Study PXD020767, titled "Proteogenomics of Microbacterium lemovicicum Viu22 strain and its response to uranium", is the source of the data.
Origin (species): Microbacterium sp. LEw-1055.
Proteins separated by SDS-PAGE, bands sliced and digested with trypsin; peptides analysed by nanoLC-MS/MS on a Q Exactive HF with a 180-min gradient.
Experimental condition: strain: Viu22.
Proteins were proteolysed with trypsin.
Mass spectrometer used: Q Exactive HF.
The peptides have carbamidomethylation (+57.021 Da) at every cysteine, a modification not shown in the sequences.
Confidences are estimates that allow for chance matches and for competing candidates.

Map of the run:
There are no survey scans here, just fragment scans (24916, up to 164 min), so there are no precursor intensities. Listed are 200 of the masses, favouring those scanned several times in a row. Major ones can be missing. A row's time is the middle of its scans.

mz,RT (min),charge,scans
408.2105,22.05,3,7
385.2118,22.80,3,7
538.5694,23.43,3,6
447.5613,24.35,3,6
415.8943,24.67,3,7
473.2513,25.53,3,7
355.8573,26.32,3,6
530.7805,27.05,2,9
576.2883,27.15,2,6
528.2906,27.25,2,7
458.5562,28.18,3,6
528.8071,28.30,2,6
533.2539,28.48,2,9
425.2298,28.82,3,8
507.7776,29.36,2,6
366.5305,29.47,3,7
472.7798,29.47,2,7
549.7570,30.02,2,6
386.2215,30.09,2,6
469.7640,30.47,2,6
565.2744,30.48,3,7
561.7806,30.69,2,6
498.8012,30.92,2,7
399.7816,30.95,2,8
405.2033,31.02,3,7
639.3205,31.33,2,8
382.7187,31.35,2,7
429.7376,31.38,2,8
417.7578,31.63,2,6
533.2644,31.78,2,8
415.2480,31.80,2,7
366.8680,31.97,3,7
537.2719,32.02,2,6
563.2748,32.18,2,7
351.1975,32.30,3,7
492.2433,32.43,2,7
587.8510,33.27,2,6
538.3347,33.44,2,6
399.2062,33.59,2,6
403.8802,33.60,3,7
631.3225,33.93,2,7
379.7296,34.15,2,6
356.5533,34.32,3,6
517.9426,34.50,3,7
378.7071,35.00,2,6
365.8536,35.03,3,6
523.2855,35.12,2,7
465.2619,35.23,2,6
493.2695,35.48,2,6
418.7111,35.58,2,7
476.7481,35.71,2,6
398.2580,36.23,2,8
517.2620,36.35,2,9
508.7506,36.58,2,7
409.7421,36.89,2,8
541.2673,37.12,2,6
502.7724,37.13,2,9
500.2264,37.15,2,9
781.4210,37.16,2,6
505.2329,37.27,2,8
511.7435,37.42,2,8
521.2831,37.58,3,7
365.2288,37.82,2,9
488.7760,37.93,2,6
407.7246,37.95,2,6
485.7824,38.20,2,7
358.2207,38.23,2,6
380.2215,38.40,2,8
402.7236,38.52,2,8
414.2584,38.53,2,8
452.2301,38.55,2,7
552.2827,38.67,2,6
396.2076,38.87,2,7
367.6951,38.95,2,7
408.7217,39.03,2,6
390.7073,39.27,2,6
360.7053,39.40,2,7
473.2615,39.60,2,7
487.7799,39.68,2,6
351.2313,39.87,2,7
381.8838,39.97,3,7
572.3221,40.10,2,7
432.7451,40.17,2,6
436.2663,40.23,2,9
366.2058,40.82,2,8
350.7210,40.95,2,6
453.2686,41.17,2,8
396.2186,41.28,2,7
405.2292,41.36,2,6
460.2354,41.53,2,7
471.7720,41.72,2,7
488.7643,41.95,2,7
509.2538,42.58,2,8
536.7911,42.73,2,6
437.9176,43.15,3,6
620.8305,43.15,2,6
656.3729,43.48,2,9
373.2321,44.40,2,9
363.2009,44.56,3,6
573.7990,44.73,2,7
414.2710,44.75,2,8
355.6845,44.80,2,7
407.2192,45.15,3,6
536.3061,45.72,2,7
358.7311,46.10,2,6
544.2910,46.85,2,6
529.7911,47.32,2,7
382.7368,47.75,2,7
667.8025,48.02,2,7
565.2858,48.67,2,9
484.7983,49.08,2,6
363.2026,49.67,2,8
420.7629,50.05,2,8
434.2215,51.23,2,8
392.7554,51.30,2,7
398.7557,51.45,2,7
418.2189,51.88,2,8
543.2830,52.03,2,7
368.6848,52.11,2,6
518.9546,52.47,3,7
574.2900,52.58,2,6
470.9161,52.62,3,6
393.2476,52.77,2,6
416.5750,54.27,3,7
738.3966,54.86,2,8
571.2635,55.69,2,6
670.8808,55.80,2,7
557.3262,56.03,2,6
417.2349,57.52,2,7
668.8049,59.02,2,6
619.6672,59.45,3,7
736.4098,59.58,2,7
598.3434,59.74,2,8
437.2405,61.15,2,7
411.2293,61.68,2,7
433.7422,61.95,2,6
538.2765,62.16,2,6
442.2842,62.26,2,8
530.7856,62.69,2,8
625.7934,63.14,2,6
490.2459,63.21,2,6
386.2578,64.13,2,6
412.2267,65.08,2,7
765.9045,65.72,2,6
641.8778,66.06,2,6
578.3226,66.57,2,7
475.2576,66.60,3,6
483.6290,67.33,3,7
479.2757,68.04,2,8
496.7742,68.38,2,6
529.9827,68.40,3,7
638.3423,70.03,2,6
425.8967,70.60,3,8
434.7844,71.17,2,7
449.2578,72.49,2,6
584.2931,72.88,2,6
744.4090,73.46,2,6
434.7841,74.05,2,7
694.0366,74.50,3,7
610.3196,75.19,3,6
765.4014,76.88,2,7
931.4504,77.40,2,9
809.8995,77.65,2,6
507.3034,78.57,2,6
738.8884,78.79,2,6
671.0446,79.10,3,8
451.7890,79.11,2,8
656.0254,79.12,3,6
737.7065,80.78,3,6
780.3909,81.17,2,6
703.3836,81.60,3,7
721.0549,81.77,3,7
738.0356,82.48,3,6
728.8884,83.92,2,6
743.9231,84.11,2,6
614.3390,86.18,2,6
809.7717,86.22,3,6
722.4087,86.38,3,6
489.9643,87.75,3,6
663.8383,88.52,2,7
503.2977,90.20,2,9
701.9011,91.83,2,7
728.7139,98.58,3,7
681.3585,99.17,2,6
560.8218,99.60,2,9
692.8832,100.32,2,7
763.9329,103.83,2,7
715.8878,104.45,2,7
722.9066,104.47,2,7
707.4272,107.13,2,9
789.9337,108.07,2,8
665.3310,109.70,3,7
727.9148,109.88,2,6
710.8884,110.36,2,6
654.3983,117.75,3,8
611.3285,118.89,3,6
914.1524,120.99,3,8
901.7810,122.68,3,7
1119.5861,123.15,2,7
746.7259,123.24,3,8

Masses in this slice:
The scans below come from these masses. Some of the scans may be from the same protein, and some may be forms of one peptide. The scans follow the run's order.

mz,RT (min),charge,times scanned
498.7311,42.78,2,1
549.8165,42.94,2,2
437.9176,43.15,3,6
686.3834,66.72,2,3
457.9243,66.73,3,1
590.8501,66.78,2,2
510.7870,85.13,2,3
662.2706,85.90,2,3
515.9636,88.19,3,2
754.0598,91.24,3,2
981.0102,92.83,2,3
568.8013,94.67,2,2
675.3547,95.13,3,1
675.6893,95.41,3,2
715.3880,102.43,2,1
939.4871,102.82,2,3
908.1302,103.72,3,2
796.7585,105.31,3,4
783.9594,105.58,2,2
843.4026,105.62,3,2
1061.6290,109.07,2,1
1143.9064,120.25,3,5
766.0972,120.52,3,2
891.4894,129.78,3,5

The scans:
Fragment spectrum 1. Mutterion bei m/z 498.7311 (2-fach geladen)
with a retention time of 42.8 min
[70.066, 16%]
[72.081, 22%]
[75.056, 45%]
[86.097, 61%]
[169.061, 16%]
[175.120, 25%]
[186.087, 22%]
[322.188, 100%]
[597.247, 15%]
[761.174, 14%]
Best hit: GQTICDFR
Probability: 99%
Annotation: y2 = 322.188; imm. L/I = 86.097; y1 = 175.120; b2 = 186.087; b2-NH3 = 169.061; y4 = 597.247

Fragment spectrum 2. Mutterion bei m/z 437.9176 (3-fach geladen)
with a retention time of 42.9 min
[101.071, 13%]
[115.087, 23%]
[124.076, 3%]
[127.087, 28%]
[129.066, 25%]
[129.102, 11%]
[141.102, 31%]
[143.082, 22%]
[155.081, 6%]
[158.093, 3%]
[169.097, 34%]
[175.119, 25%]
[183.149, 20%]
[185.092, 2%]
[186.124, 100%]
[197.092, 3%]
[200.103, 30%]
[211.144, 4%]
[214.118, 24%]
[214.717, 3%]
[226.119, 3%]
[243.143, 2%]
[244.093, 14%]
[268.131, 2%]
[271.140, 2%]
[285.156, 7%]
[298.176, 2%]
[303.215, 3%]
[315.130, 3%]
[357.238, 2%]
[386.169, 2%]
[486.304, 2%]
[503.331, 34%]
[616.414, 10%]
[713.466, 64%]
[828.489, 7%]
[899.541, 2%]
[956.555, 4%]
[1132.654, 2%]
Best hit: NVAAGADPISLKR
Probability: 99%
Protein: a variant or close relative of Chaperonin GroEL (groEL, A0A147FBV7, Microbacterium testaceum)
Annotation: a2 = 186.124; y6 = 713.466; y4 = 503.331; int AAG = 200.103; y1 = 175.119; int AG = 129.066; b2 = 214.118; int AA-CO = 115.087; int AA = 143.082; int PI-CO = 183.149; int GAD = 244.093; int AG-CO = 101.071; y5 = 616.414; y7 = 828.489; b3 = 285.156; y9 = 956.555; int PI = 211.144; b2-NH3 = 197.092; int AGAD = 315.130; y1-NH3 = 158.093; y2 = 303.215; int PIS = 298.176; y6++ = 357.238; int AAGA = 271.140; y8 = 899.541; y4-NH3 = 486.304; b3-NH3 = 268.131

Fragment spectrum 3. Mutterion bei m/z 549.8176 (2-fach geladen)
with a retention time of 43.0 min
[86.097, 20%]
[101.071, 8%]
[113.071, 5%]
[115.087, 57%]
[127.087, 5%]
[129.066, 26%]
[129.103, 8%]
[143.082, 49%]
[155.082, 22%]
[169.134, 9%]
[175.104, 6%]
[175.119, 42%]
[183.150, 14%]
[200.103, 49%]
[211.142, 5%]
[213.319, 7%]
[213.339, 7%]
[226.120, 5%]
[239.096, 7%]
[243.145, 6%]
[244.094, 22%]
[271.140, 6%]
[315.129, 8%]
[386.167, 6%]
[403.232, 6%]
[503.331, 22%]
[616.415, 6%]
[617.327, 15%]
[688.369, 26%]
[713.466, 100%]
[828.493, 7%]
Compared with scan 2, this peptide measures about 213.11 Da lighter. Shared peaks include scan 2's y1, y4, y5, y6 and y7.
Best hit: AAGADPISLKR
Probability: 99%
Protein: a variant or close relative of Chaperonin GroEL (groEL, A0A147FBV7, Microbacterium testaceum)
Annotation: y6 = 713.466; a2 = 115.087; b3 = 200.103; b2 = 143.082; y1 = 175.119; int AG = 129.066; int GAD = 244.094; y4 = 503.331; imm. L/I = 86.097; int PI-CO = 183.150; int AGAD = 315.129; int AG-CO = 101.071; y7 = 828.493; y5 = 616.415; b5 = 386.167; a4 = 243.145; b4 = 271.140; int PI = 211.142

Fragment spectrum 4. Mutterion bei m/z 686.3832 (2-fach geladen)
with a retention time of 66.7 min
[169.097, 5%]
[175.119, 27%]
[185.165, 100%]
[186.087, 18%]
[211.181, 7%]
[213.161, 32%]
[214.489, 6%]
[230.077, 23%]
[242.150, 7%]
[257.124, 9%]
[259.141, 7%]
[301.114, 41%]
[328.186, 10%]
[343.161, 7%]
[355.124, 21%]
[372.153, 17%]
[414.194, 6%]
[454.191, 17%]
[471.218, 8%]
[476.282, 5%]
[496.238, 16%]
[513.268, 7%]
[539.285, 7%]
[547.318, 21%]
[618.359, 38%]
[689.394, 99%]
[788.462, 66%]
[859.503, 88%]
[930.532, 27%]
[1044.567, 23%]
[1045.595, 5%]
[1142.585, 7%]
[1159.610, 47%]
Best hit: VIDNAAVAAASLTR
Probability: 99%
Annotation: a2 = 185.165; y7 = 689.394; y9 = 859.503; y8 = 788.462; y12 = 1159.610; int DNA = 301.114; y6 = 618.359; b2 = 213.161; y10 = 930.532; y1 = 175.119; int DN = 230.077; y11 = 1044.567; y5 = 547.318; int NA = 186.087; int DNAA = 372.153; b5-NH3 = 496.238; b3 = 328.186; int NAA = 257.124; int AAV = 242.150; y2-NH3 = 259.141; int IDN = 343.161; y12-NH3 = 1142.585; b5 = 513.268; y4 = 476.282

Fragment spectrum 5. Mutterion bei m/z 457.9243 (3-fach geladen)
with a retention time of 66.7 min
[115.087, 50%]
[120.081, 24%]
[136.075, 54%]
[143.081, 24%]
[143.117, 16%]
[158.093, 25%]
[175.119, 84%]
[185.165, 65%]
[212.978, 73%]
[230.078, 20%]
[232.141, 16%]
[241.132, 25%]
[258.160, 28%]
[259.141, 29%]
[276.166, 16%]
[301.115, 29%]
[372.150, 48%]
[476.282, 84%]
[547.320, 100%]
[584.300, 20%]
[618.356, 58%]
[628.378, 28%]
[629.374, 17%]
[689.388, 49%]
The same neutral mass as scan 4, in a different charge state and at about the same time. Recurring here: that scan's y1, y4, y5, y6 and y7.
Best hit: VIDNAAVAAASLTR
Probability: 99%
Annotation: y5 = 547.320; y1 = 175.119; y4 = 476.282; a2 = 185.165; y6 = 618.356; int AA-CO = 115.087; y7 = 689.388; int DNAA = 372.150; y2-NH3 = 259.141; int DNA = 301.115; y1-NH3 = 158.093; int AA = 143.081; int DN = 230.078; b6 = 584.300; y2 = 276.166

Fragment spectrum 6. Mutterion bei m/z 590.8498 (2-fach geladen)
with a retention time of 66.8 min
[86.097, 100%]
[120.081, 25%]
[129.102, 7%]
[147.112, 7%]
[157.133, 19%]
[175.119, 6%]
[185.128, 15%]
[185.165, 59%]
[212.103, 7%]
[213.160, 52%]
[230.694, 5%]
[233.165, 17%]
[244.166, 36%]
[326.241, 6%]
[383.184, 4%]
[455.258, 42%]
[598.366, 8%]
Best hit: LVLAESIPNPK
Probability: 99%
Annotation: imm. L/I = 86.097; a2 = 185.165; b2 = 213.160; y4 = 455.258; y2 = 244.166; int LA-CO = 157.133; int LA = 185.128; y1-H2O = 129.102; int PN = 212.103; y1 = 147.112; b3 = 326.241

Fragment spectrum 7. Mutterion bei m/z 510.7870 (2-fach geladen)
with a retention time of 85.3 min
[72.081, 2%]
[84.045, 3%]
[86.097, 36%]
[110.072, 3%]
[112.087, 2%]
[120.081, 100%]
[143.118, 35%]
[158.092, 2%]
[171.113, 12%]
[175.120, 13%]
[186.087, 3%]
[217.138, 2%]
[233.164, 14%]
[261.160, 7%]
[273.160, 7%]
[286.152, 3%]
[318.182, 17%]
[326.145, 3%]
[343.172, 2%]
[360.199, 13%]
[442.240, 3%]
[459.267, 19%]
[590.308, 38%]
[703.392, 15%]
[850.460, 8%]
Best hit: GLFLMVGQR
Probability: 99%
Annotation: imm. F = 120.081; y5 = 590.308; imm. L/I = 86.097; a2 = 143.118; y4 = 459.267; b3 = 318.182; y6 = 703.392; int LF-CO = 233.164; y1 = 175.120; y3 = 360.199; b2 = 171.113; y7 = 850.460; int LF = 261.160; imm. Q-NH3 = 84.045; int GQ = 186.087; y2-NH3 = 286.152; y4-NH3 = 442.240; y3-NH3 = 343.172; y1-NH3 = 158.092; imm. V = 72.081; imm. R-NH3 = 112.087

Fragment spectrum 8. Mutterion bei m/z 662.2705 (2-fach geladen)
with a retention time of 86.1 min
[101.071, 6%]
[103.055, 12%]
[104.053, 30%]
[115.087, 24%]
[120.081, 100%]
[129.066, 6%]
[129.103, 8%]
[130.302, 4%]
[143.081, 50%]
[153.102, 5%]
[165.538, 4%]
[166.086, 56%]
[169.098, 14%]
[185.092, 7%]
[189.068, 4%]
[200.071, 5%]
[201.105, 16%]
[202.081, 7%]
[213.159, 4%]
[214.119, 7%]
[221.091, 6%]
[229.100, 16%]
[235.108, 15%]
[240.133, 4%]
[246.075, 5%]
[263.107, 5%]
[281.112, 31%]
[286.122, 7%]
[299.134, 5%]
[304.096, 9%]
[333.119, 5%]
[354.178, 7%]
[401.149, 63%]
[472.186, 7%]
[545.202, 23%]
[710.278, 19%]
Best hit: AAAPMGDPSGGMDF
Probability: 90%
Protein: a variant or close relative of Chaperonin GroEL (groEL, A0A147FBV7, Microbacterium testaceum)
Annotation: imm. F = 120.081; int PMGD = 401.149; y1 = 166.086; b2 = 143.081; y2 = 281.112; imm. M = 104.053; a2 = 115.087; int PSGGMD = 545.202; y7 = 710.278; int PM-CO = 201.105; int PM = 229.100; int AP = 169.098; int MGD = 304.096; int SGG = 202.081; int PMG = 286.122; int PS = 185.092; b3 = 214.119; int PSGG = 299.134; int MG = 189.068; int AAP = 240.133

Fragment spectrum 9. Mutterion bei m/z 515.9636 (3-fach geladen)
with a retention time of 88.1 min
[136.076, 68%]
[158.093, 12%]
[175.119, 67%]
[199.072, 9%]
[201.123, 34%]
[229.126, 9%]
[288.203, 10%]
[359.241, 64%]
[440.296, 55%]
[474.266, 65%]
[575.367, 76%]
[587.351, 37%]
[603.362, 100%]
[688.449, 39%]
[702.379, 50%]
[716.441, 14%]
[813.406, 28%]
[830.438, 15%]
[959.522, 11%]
Best hit: RLLGYLQDIDIAR
Probability: 99%
Protein: 30S ribosomal protein S15 (rpsO, A0ACD4B244, Microbacterium maritypicum)
Annotation: b5 = 603.362; a5 = 575.367; imm. Y = 136.076; y1 = 175.119; y4 = 474.266; y3 = 359.241; b4 = 440.296; y6 = 702.379; a6 = 688.449; y5 = 587.351; y7-NH3 = 813.406; y7 = 830.438; b6 = 716.441; y1-NH3 = 158.093; b8 = 959.522; y2-NH3 = 229.126

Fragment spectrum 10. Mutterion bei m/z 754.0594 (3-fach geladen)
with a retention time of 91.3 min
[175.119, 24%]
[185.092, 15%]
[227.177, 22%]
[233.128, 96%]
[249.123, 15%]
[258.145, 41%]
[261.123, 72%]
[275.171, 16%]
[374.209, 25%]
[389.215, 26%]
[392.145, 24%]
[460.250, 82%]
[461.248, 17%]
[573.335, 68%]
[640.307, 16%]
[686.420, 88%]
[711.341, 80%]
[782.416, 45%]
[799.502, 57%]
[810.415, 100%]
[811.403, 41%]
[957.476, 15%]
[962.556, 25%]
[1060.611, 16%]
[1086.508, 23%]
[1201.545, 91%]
Best hit: PERQEAVFEDPYILIANQK
Probability: 99%
Protein: Chaperonin GroEL (groEL, A0A147FBV7, Microbacterium testaceum)
Annotation: b7 = 810.415; int PY-CO = 233.128; b10 = 1201.545; y6 = 686.420; y4 = 460.250; b6 = 711.341; int PY = 261.123; y5 = 573.335; y7 = 799.502; a7 = 782.416; y2-NH3 = 258.145; y3 = 389.215; y8 = 962.556; int PYI = 374.209; int FED = 392.145; b9 = 1086.508; int IL = 227.177; b5 = 640.307; y2 = 275.171; b8 = 957.476

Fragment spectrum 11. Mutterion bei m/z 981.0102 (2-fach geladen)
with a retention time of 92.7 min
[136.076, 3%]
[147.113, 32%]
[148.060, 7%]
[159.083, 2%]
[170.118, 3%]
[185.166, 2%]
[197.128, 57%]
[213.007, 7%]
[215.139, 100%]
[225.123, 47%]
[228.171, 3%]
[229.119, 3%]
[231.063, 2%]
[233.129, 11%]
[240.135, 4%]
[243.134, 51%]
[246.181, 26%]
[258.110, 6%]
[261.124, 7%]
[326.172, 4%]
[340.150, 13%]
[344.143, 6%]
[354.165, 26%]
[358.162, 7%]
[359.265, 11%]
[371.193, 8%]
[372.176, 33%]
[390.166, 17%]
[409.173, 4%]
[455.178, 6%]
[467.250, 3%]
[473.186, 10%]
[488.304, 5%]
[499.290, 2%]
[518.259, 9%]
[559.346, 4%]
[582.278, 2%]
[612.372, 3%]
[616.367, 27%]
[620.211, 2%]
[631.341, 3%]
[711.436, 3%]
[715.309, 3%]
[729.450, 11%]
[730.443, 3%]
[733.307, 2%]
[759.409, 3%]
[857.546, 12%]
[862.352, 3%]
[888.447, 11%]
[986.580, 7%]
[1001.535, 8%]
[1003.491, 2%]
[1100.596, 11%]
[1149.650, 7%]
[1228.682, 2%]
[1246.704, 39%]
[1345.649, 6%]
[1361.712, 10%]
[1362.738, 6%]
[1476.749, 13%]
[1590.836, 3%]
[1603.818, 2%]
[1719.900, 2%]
Best hit: EIELDDPYEKIGAELVK
Probability: 99%
Protein: Chaperonin GroEL (groEL, A0A147FBV7, Microbacterium testaceum)
Annotation: a2 = 215.139; b2 = 243.134; b2-H2O = 225.123; y11 = 1246.704; b3 = 372.176; y1 = 147.113; y6 = 616.367; y2 = 246.181; b3-H2O = 354.165; int PYE = 390.166; y13 = 1476.749; int ELD-H2O = 340.150; y8 = 857.546; int PY-CO = 233.129; y7 = 729.450; y3 = 359.265; int ELDD = 473.186; int PYEK = 518.259; int IGAE = 371.193; int PY = 261.124; int ELD = 358.162; y9 = 986.580; y10 = 1149.650; int LDD = 344.143; b11 = 1345.649; int GAE = 258.110; y4 = 488.304; y5 = 559.346; b4-H2O = 467.250; imm. Y = 136.076; y2-H2O = 228.171; y7-H2O = 711.436; int LD = 229.119; int PYEKI = 631.341; b6 = 715.309; y11-H2O = 1228.682; b5-H2O = 582.278; int DD = 231.063

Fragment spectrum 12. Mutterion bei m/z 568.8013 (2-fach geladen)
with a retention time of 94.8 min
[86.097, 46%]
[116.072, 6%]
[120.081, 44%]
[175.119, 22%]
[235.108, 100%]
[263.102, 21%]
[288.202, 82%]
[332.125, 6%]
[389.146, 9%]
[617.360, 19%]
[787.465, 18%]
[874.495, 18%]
Best hit: DFSGIITDIR
Probability: 99%
Protein: 3-hydroxyisobutyrate dehydrogenase (mmsB, A0ACD4B4L6, Microbacterium maritypicum)
Annotation: a2 = 235.108; y2 = 288.202; imm. L/I = 86.097; imm. F = 120.081; y1 = 175.119; b2 = 263.102; y5 = 617.360; y7 = 787.465; y8 = 874.495; b4-H2O = 389.146; b3-H2O = 332.125

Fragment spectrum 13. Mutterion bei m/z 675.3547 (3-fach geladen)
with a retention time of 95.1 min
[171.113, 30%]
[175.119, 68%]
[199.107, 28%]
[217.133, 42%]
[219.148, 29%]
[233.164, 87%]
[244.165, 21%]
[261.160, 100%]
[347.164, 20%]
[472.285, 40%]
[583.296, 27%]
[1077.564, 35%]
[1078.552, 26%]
Best hit: FLIFEAPEPEELHPVTR
Probability: 90%
Annotation: b2 = 261.160; a2 = 233.164; y1 = 175.119; y4 = 472.285; y9 = 1077.564

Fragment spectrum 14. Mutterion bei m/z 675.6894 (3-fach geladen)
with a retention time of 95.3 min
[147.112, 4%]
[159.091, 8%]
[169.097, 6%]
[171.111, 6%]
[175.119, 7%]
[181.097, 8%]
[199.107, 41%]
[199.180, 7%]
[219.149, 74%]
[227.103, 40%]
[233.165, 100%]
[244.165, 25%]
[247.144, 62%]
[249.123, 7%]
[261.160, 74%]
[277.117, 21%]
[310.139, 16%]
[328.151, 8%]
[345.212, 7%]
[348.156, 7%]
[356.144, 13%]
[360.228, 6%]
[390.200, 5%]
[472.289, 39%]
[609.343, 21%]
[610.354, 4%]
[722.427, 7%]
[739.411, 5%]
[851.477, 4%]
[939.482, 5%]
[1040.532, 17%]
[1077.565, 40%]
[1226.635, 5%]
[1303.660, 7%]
Best hit: FLIFEAPEPEELHPVTR with an M+1 precursor
Probability: 99%
Annotation: a2 = 233.165; b2 = 261.160; int PE-CO = 199.107; int PE = 227.103; y9 = 1077.565; y4 = 472.289; y5 = 609.343; int FE = 277.117; int EPE = 356.144; y1 = 175.119; y11 = 1303.660; int FEA = 348.156; int FE-CO = 249.123; y6 = 722.427; int AP = 169.097; int IFE = 390.200; y7 = 851.477

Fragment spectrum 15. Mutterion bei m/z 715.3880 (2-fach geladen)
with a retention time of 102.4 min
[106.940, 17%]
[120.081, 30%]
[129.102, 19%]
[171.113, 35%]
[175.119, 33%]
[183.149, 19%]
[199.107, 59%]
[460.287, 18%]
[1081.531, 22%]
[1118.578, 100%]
Best hit: TPIPFDALDVVSR
Probability: 90%
Annotation: y10 = 1118.578; b2 = 199.107; a2 = 171.113; y1 = 175.119; imm. F = 120.081; y4 = 460.287

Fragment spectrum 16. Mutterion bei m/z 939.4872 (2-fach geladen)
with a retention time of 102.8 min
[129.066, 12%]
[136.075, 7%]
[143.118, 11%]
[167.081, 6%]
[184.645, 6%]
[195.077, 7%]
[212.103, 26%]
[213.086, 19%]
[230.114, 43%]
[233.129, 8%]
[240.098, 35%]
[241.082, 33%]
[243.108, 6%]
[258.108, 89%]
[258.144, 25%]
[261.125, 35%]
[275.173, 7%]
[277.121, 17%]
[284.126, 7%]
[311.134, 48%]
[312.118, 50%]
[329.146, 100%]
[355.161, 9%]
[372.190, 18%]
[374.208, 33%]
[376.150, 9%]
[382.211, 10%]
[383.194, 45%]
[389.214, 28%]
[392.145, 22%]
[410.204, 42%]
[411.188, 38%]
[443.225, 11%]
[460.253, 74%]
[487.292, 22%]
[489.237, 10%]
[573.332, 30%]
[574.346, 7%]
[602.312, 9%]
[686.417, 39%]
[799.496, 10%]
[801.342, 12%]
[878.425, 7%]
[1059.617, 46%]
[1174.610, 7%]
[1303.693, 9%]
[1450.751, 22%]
Against scan 10, the neutral mass is about 382.20 Da lighter. Recurring here: scan 10's y2, y3, y4, y5, y6 and y7. Moved by the same mass: scan 10's b5 to 258.108 (b2 here), b6 to 329.146 (b3 here).
Best hit: QEAVFEDPYILIANQK
Probability: 99%
Protein: Chaperonin GroEL (groEL, A0A147FBV7, Microbacterium testaceum)
Annotation: b3 = 329.146; b2 = 258.108; y4 = 460.253; b3-NH3 = 312.118; b3-H2O = 311.134; y9 = 1059.617; a2 = 230.114; b4-H2O = 410.204; y6 = 686.417; b4-NH3 = 411.188; int PY = 261.125; b2-H2O = 240.098; int PYI = 374.208; b2-NH3 = 241.082; y5 = 573.332; y3 = 389.214; y2-NH3 = 258.144; int FED = 392.145; int PYIL = 487.292; y12 = 1450.751; int DP = 213.086; y3-NH3 = 372.190; b7-H2O = 801.342; y4-NH3 = 443.225; y7 = 799.496; int DPYI = 489.237; y11 = 1303.693; int DPY = 376.150; int PY-CO = 233.129; imm. Y = 136.075; y2 = 275.173; int NQ = 243.108

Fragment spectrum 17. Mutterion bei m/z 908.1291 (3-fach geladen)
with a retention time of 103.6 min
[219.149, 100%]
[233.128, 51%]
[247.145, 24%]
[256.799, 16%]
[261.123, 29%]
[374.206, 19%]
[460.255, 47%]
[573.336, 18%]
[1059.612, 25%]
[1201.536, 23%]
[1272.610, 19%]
Compared with scan 10, this peptide measures about 462.21 Da heavier. Recurring here: that scan's y4 and y5. Shifted by that mass: that scan's b7 to 1272.610 (b11 here).
Best hit: FVTDPERQEAVFEDPYILIANQK
Probability: 60%
Protein: Chaperonin GroEL (groEL, A0A147FBV7, Microbacterium testaceum), if the peptide is right
Annotation: a2 = 219.149; int PY-CO = 233.128; y4 = 460.255; int PY = 261.123; y9 = 1059.612; b2 = 247.145; int PYI = 374.206; b11 = 1272.610; y5 = 573.336

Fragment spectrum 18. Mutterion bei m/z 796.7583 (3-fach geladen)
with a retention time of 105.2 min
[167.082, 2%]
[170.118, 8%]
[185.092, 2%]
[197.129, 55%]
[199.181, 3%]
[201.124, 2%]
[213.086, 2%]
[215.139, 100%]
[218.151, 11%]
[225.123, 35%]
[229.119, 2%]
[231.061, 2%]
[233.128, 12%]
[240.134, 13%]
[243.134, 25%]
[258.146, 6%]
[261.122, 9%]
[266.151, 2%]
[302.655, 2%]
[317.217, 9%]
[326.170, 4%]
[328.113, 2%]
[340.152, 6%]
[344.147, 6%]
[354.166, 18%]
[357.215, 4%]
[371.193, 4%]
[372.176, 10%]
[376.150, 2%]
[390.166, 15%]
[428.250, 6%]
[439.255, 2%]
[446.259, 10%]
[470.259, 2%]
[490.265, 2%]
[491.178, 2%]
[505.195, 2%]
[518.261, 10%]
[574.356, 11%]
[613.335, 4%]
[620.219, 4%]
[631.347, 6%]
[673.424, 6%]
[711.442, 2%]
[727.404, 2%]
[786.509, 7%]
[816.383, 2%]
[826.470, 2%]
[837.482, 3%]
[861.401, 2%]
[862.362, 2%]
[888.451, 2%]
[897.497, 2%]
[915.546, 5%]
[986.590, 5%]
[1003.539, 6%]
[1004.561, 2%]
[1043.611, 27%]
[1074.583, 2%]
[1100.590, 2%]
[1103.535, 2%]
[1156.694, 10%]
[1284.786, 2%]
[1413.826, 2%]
Compared with scan 11, the neutral mass is about 427.25 Da heavier. The peaks in common include scan 11's b2 and b3. Shifted by that mass: scan 11's y1 to 574.356 (y5 here), y2 to 673.424 (y6 here), y3 to 786.509 (y7 here), y4 to 915.546 (y8 here), y5 to 986.590 (y9 here).
Best hit: EIELDDPYEKIGAELVKEVAK
Probability: 99%
Protein: Chaperonin GroEL (groEL, A0A147FBV7, Microbacterium testaceum)
Annotation: a2 = 215.139; b2-H2O = 225.123; y10 = 1043.611; b2 = 243.134; b3-H2O = 354.166; int PYE = 390.166; int EK-H2O = 240.134; int PY-CO = 233.128; y2 = 218.151; y5 = 574.356; y4 = 446.259; int PYEK = 518.261; b3 = 372.176; y11 = 1156.694; int PY = 261.122; y3 = 317.217; y7 = 786.509; int PYEKI = 631.347; y6 = 673.424; y4-H2O = 428.250; int LDD = 344.147; int EK = 258.146; y8 = 915.546; y9 = 986.590; int IGAE = 371.193; int VKE = 357.215; y15++ = 837.482; y12 = 1284.786; int LD = 229.119; int DPYE = 505.195; int DD = 231.061; int DPY = 376.150; int DP-CO = 185.092; y13 = 1413.826; int DDPY = 491.178; int DP = 213.086; int DDP = 328.113; y2-NH3 = 201.124

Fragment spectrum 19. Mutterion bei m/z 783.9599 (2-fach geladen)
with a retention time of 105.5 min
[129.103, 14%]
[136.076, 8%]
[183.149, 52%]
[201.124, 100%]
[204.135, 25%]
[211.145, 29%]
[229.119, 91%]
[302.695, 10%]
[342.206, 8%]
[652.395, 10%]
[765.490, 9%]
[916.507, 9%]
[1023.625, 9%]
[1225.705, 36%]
Best hit: DLLPIVDKVIQEGK
Probability: 90%
Protein: Chaperonin GroEL (groEL, A0A147FBV7, Microbacterium testaceum)
Annotation: a2 = 201.124; b2 = 229.119; int LP-CO = 183.149; y11 = 1225.705; int LP = 211.145; y2 = 204.135; y1-H2O = 129.103; y8 = 916.507; b3 = 342.206

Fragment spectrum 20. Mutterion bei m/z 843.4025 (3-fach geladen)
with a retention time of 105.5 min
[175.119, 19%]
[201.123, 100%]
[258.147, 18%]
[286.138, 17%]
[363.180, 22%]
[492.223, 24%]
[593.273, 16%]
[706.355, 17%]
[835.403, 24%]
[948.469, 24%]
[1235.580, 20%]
Best hit: EGVVTVEESNTFGTELELTEGMR with an M+1 precursor
Probability: 90%
Protein: Chaperonin GroEL (groEL, A0A147FBV7, Microbacterium testaceum)
Annotation: int VT = 201.123; y4 = 492.223; y8 = 948.469; y7 = 835.403; y3 = 363.180; y11 = 1235.580; y1 = 175.119; a3 = 258.147; b3 = 286.138; y6 = 706.355; y5 = 593.273

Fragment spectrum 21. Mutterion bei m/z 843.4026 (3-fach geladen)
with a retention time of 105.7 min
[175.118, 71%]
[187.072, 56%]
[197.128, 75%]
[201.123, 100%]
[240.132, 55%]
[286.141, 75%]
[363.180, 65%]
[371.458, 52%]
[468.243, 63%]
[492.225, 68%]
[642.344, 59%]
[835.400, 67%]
Best hit: EGVVTVEESNTFGTELELTEGMR with an M+1 precursor
Probability: 90%
Protein: Chaperonin GroEL (groEL, A0A147FBV7, Microbacterium testaceum)
Annotation: int VT = 201.123; b3 = 286.141; y1 = 175.118; y4 = 492.225; y7 = 835.400; y3 = 363.180; b5-H2O = 468.243; b2 = 187.072

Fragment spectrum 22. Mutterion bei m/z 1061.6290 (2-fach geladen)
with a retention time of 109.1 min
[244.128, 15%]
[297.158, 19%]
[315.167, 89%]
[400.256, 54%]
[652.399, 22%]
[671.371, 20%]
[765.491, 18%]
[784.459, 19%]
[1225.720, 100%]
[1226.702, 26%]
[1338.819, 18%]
Best hit: ISNIKDLLPIVDKVIQEGK
Probability: 60%
Protein: Chaperonin GroEL (groEL, A0A147FBV7, Microbacterium testaceum), if the peptide is right
Annotation: y11 = 1225.720; b3 = 315.167; b6 = 671.371; b7 = 784.459; b3-H2O = 297.158; int KD = 244.128

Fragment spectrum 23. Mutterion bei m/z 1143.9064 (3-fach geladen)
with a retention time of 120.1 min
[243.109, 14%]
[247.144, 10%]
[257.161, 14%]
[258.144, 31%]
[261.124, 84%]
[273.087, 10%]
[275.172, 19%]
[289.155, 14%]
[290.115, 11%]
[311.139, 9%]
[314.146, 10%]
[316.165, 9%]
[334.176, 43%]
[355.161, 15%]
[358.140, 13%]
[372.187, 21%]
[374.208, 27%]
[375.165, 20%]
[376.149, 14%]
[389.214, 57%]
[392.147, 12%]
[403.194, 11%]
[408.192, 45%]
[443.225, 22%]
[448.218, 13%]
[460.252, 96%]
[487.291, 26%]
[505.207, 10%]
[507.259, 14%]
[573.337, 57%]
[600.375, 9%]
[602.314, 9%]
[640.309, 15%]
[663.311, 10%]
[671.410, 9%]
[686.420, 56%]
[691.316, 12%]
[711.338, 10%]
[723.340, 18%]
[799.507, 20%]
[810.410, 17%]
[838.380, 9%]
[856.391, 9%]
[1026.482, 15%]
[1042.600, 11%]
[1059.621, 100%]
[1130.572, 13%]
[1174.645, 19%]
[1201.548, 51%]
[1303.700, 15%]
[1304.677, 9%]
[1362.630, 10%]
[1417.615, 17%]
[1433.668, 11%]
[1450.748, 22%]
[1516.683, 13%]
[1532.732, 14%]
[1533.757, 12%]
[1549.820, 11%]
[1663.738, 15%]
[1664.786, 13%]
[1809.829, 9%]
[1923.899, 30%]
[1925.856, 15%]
Best hit: GYINPYFVTDPERQEAVFEDPYILIANQK
Probability: 50%
Lower-ranked matches: GYLNPYFVTDPERQEAVFEDPYILIANQK (50%)
Protein: Chaperonin GroEL (groEL, A0A147FBV7, Microbacterium testaceum)
Annotation for the leading candidate: y9 = 1059.621; y4 = 460.252; int PY = 261.124; y3 = 389.214; y5 = 573.337; y6 = 686.420; int PYF = 408.192; b3 = 334.176; y2-NH3 = 258.144; int PYI = 374.208; int PYIL = 487.291; y12 = 1450.748; y4-NH3 = 443.225; y3-NH3 = 372.187; y7 = 799.507; int NPY = 375.165; y10 = 1174.645; y2 = 275.172; int PYFVTD = 723.340; y11 = 1303.700; int PERQE = 640.309; y2-H2O = 257.161; int DPY = 376.149; int PYFV = 507.259; int NQ = 243.109; b4 = 448.218; y19++ = 1130.572; b6-NH3 = 691.316; int FED = 392.147; y13 = 1549.820; y9-NH3 = 1042.600; int ANQ = 314.146; int PERQEA = 711.338; int FV = 247.144; int PYILI = 600.375; int YF = 311.139; int PYILIA = 671.410; b3-H2O = 316.165; b7-NH3 = 838.380; b15 = 1809.829

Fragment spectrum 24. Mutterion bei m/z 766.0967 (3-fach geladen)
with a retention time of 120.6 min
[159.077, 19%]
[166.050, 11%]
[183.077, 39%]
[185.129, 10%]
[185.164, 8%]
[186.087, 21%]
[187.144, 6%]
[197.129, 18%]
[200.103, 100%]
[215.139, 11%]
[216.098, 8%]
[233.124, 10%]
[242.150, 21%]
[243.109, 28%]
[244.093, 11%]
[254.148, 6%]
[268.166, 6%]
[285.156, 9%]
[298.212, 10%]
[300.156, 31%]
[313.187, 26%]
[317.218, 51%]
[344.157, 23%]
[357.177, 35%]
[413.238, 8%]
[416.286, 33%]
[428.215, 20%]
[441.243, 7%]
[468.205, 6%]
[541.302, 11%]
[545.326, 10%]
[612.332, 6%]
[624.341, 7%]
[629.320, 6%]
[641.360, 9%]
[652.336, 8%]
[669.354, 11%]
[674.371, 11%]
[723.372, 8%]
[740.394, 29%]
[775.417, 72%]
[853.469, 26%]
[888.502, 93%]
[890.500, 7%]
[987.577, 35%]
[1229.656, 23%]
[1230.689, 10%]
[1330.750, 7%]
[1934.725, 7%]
Best hit: AQLQDIAILTGGQVITEEVGLK
Probability: 99%
Protein: Chaperonin GroEL (groEL, A0A147FBV7, Microbacterium testaceum)
Annotation: b2 = 200.103; y8 = 888.502; y7 = 775.417; y3 = 317.218; b2-NH3 = 183.077; y9 = 987.577; int LQD = 357.177; y4 = 416.286; int DIA = 300.156; b7 = 740.394; int GGQ = 243.109; b8 = 853.469; b3 = 313.187; int TGGQ = 344.157; int QL = 242.150; int GQ = 186.087; int QDIA = 428.215; int TG = 159.077; int LT-H2O = 197.129; b6 = 669.354; y6 = 674.371; int LT = 215.139; int QD = 244.093; int IA = 185.129; int IAI = 298.212; y5 = 545.326; a6 = 641.360; int GQV = 285.156; b7-NH3 = 723.372; int TGG = 216.098; b6-NH3 = 652.336; int DIAI = 413.238; b4 = 441.243; int LT-CO = 187.144

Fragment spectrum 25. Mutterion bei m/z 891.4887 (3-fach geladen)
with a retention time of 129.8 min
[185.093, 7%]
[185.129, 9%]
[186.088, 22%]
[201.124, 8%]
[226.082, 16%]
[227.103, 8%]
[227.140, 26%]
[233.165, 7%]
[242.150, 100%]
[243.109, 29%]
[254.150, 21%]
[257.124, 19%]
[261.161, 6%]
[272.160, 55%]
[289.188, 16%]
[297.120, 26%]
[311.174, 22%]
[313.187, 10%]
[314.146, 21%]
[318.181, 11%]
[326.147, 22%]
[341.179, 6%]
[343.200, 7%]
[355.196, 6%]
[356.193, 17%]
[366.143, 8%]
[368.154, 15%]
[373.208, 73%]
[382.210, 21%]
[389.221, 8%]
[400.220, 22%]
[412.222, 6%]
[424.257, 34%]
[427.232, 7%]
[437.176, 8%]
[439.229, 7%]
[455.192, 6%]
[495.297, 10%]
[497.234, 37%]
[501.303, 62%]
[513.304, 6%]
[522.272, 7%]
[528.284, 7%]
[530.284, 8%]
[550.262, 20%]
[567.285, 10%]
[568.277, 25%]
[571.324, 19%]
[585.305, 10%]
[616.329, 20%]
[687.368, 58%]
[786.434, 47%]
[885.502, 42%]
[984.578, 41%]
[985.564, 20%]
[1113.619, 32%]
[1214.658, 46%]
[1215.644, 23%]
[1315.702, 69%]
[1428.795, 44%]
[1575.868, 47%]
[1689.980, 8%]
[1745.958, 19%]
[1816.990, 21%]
Best hit: SALQNAASIAGLFLTTEVVVADKPEK
Probability: 99%
Protein: a variant or close relative of Chaperonin GroEL (groEL, A0A147FBV7, Microbacterium testaceum)
Annotation: y4-H2O++ = 242.150; y3 = 373.208; y12 = 1315.702; y4 = 501.303; y6 = 687.368; b3 = 272.160; y14 = 1575.868; y7 = 786.434; y11 = 1214.658; y13 = 1428.795; y8 = 885.502; y9 = 984.578; b5-NH3 = 497.234; y10 = 1113.619; int QN = 243.109; b6-NH3 = 568.277; b4 = 400.220; int NA = 186.088; y17 = 1816.990; b4-H2O = 382.210; int QNA = 314.146; b3-H2O = 254.150; y5 = 616.329; y16 = 1745.958; int NAA = 257.124; int LQN = 356.193; int GLF = 318.181; b6 = 585.305; int ALQ = 313.187; b6-H2O = 567.285; int AL = 185.129; int SI = 201.124; int AGLF = 389.221; int PE = 227.103; int AASI = 343.200; int LF-CO = 233.165; int ALQN = 427.232; int ADKP = 412.222; int LF = 261.161; y3-H2O = 355.196

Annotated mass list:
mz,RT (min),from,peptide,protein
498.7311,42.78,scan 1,GQTICDFR,-
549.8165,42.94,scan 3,AAGADPISLKR,a variant or close relative of groEL
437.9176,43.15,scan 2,NVAAGADPISLKR,a variant or close relative of groEL
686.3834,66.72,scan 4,VIDNAAVAAASLTR,-
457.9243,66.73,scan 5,VIDNAAVAAASLTR,-
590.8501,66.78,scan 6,LVLAESIPNPK,-
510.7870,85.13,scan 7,GLFLMVGQR,-
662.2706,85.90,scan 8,AAAPMGDPSGGMDF,a variant or close relative of groEL
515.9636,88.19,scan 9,RLLGYLQDIDIAR,rpsO
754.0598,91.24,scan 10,PERQEAVFEDPYILIANQK,groEL
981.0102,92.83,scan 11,EIELDDPYEKIGAELVK,groEL
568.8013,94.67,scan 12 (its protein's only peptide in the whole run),DFSGIITDIR,mmsB (rests on one peptide)
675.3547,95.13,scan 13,FLIFEAPEPEELHPVTR,-
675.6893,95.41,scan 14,FLIFEAPEPEELHPVTR with an M+1 precursor,-
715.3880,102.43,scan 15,TPIPFDALDVVSR,-
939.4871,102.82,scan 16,QEAVFEDPYILIANQK,groEL
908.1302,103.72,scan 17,FVTDPERQEAVFEDPYILIANQK (uncertain),"groEL, if the peptide is right"
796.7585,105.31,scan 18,EIELDDPYEKIGAELVKEVAK,groEL
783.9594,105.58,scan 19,DLLPIVDKVIQEGK,groEL
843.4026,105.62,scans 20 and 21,EGVVTVEESNTFGTELELTEGMR with an M+1 precursor,groEL
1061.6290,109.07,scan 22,ISNIKDLLPIVDKVIQEGK (uncertain),"groEL, if the peptide is right"
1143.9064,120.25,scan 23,GYINPYFVTDPERQEAVFEDPYILIANQK (I or L uncertain),groEL
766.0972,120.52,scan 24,AQLQDIAILTGGQVITEEVGLK,groEL
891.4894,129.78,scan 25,SALQNAASIAGLFLTTEVVVADKPEK,a variant or close relative of groEL

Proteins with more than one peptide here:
- Scans 2, 3, 8, 10, 11, 16, 18, 19, 20, 21, 23, 24 and 25: 12 peptides of Chaperonin GroEL (groEL, A0A147FBV7, Microbacterium testaceum) or of its close relatives. Scans 17 and 22 may belong here too.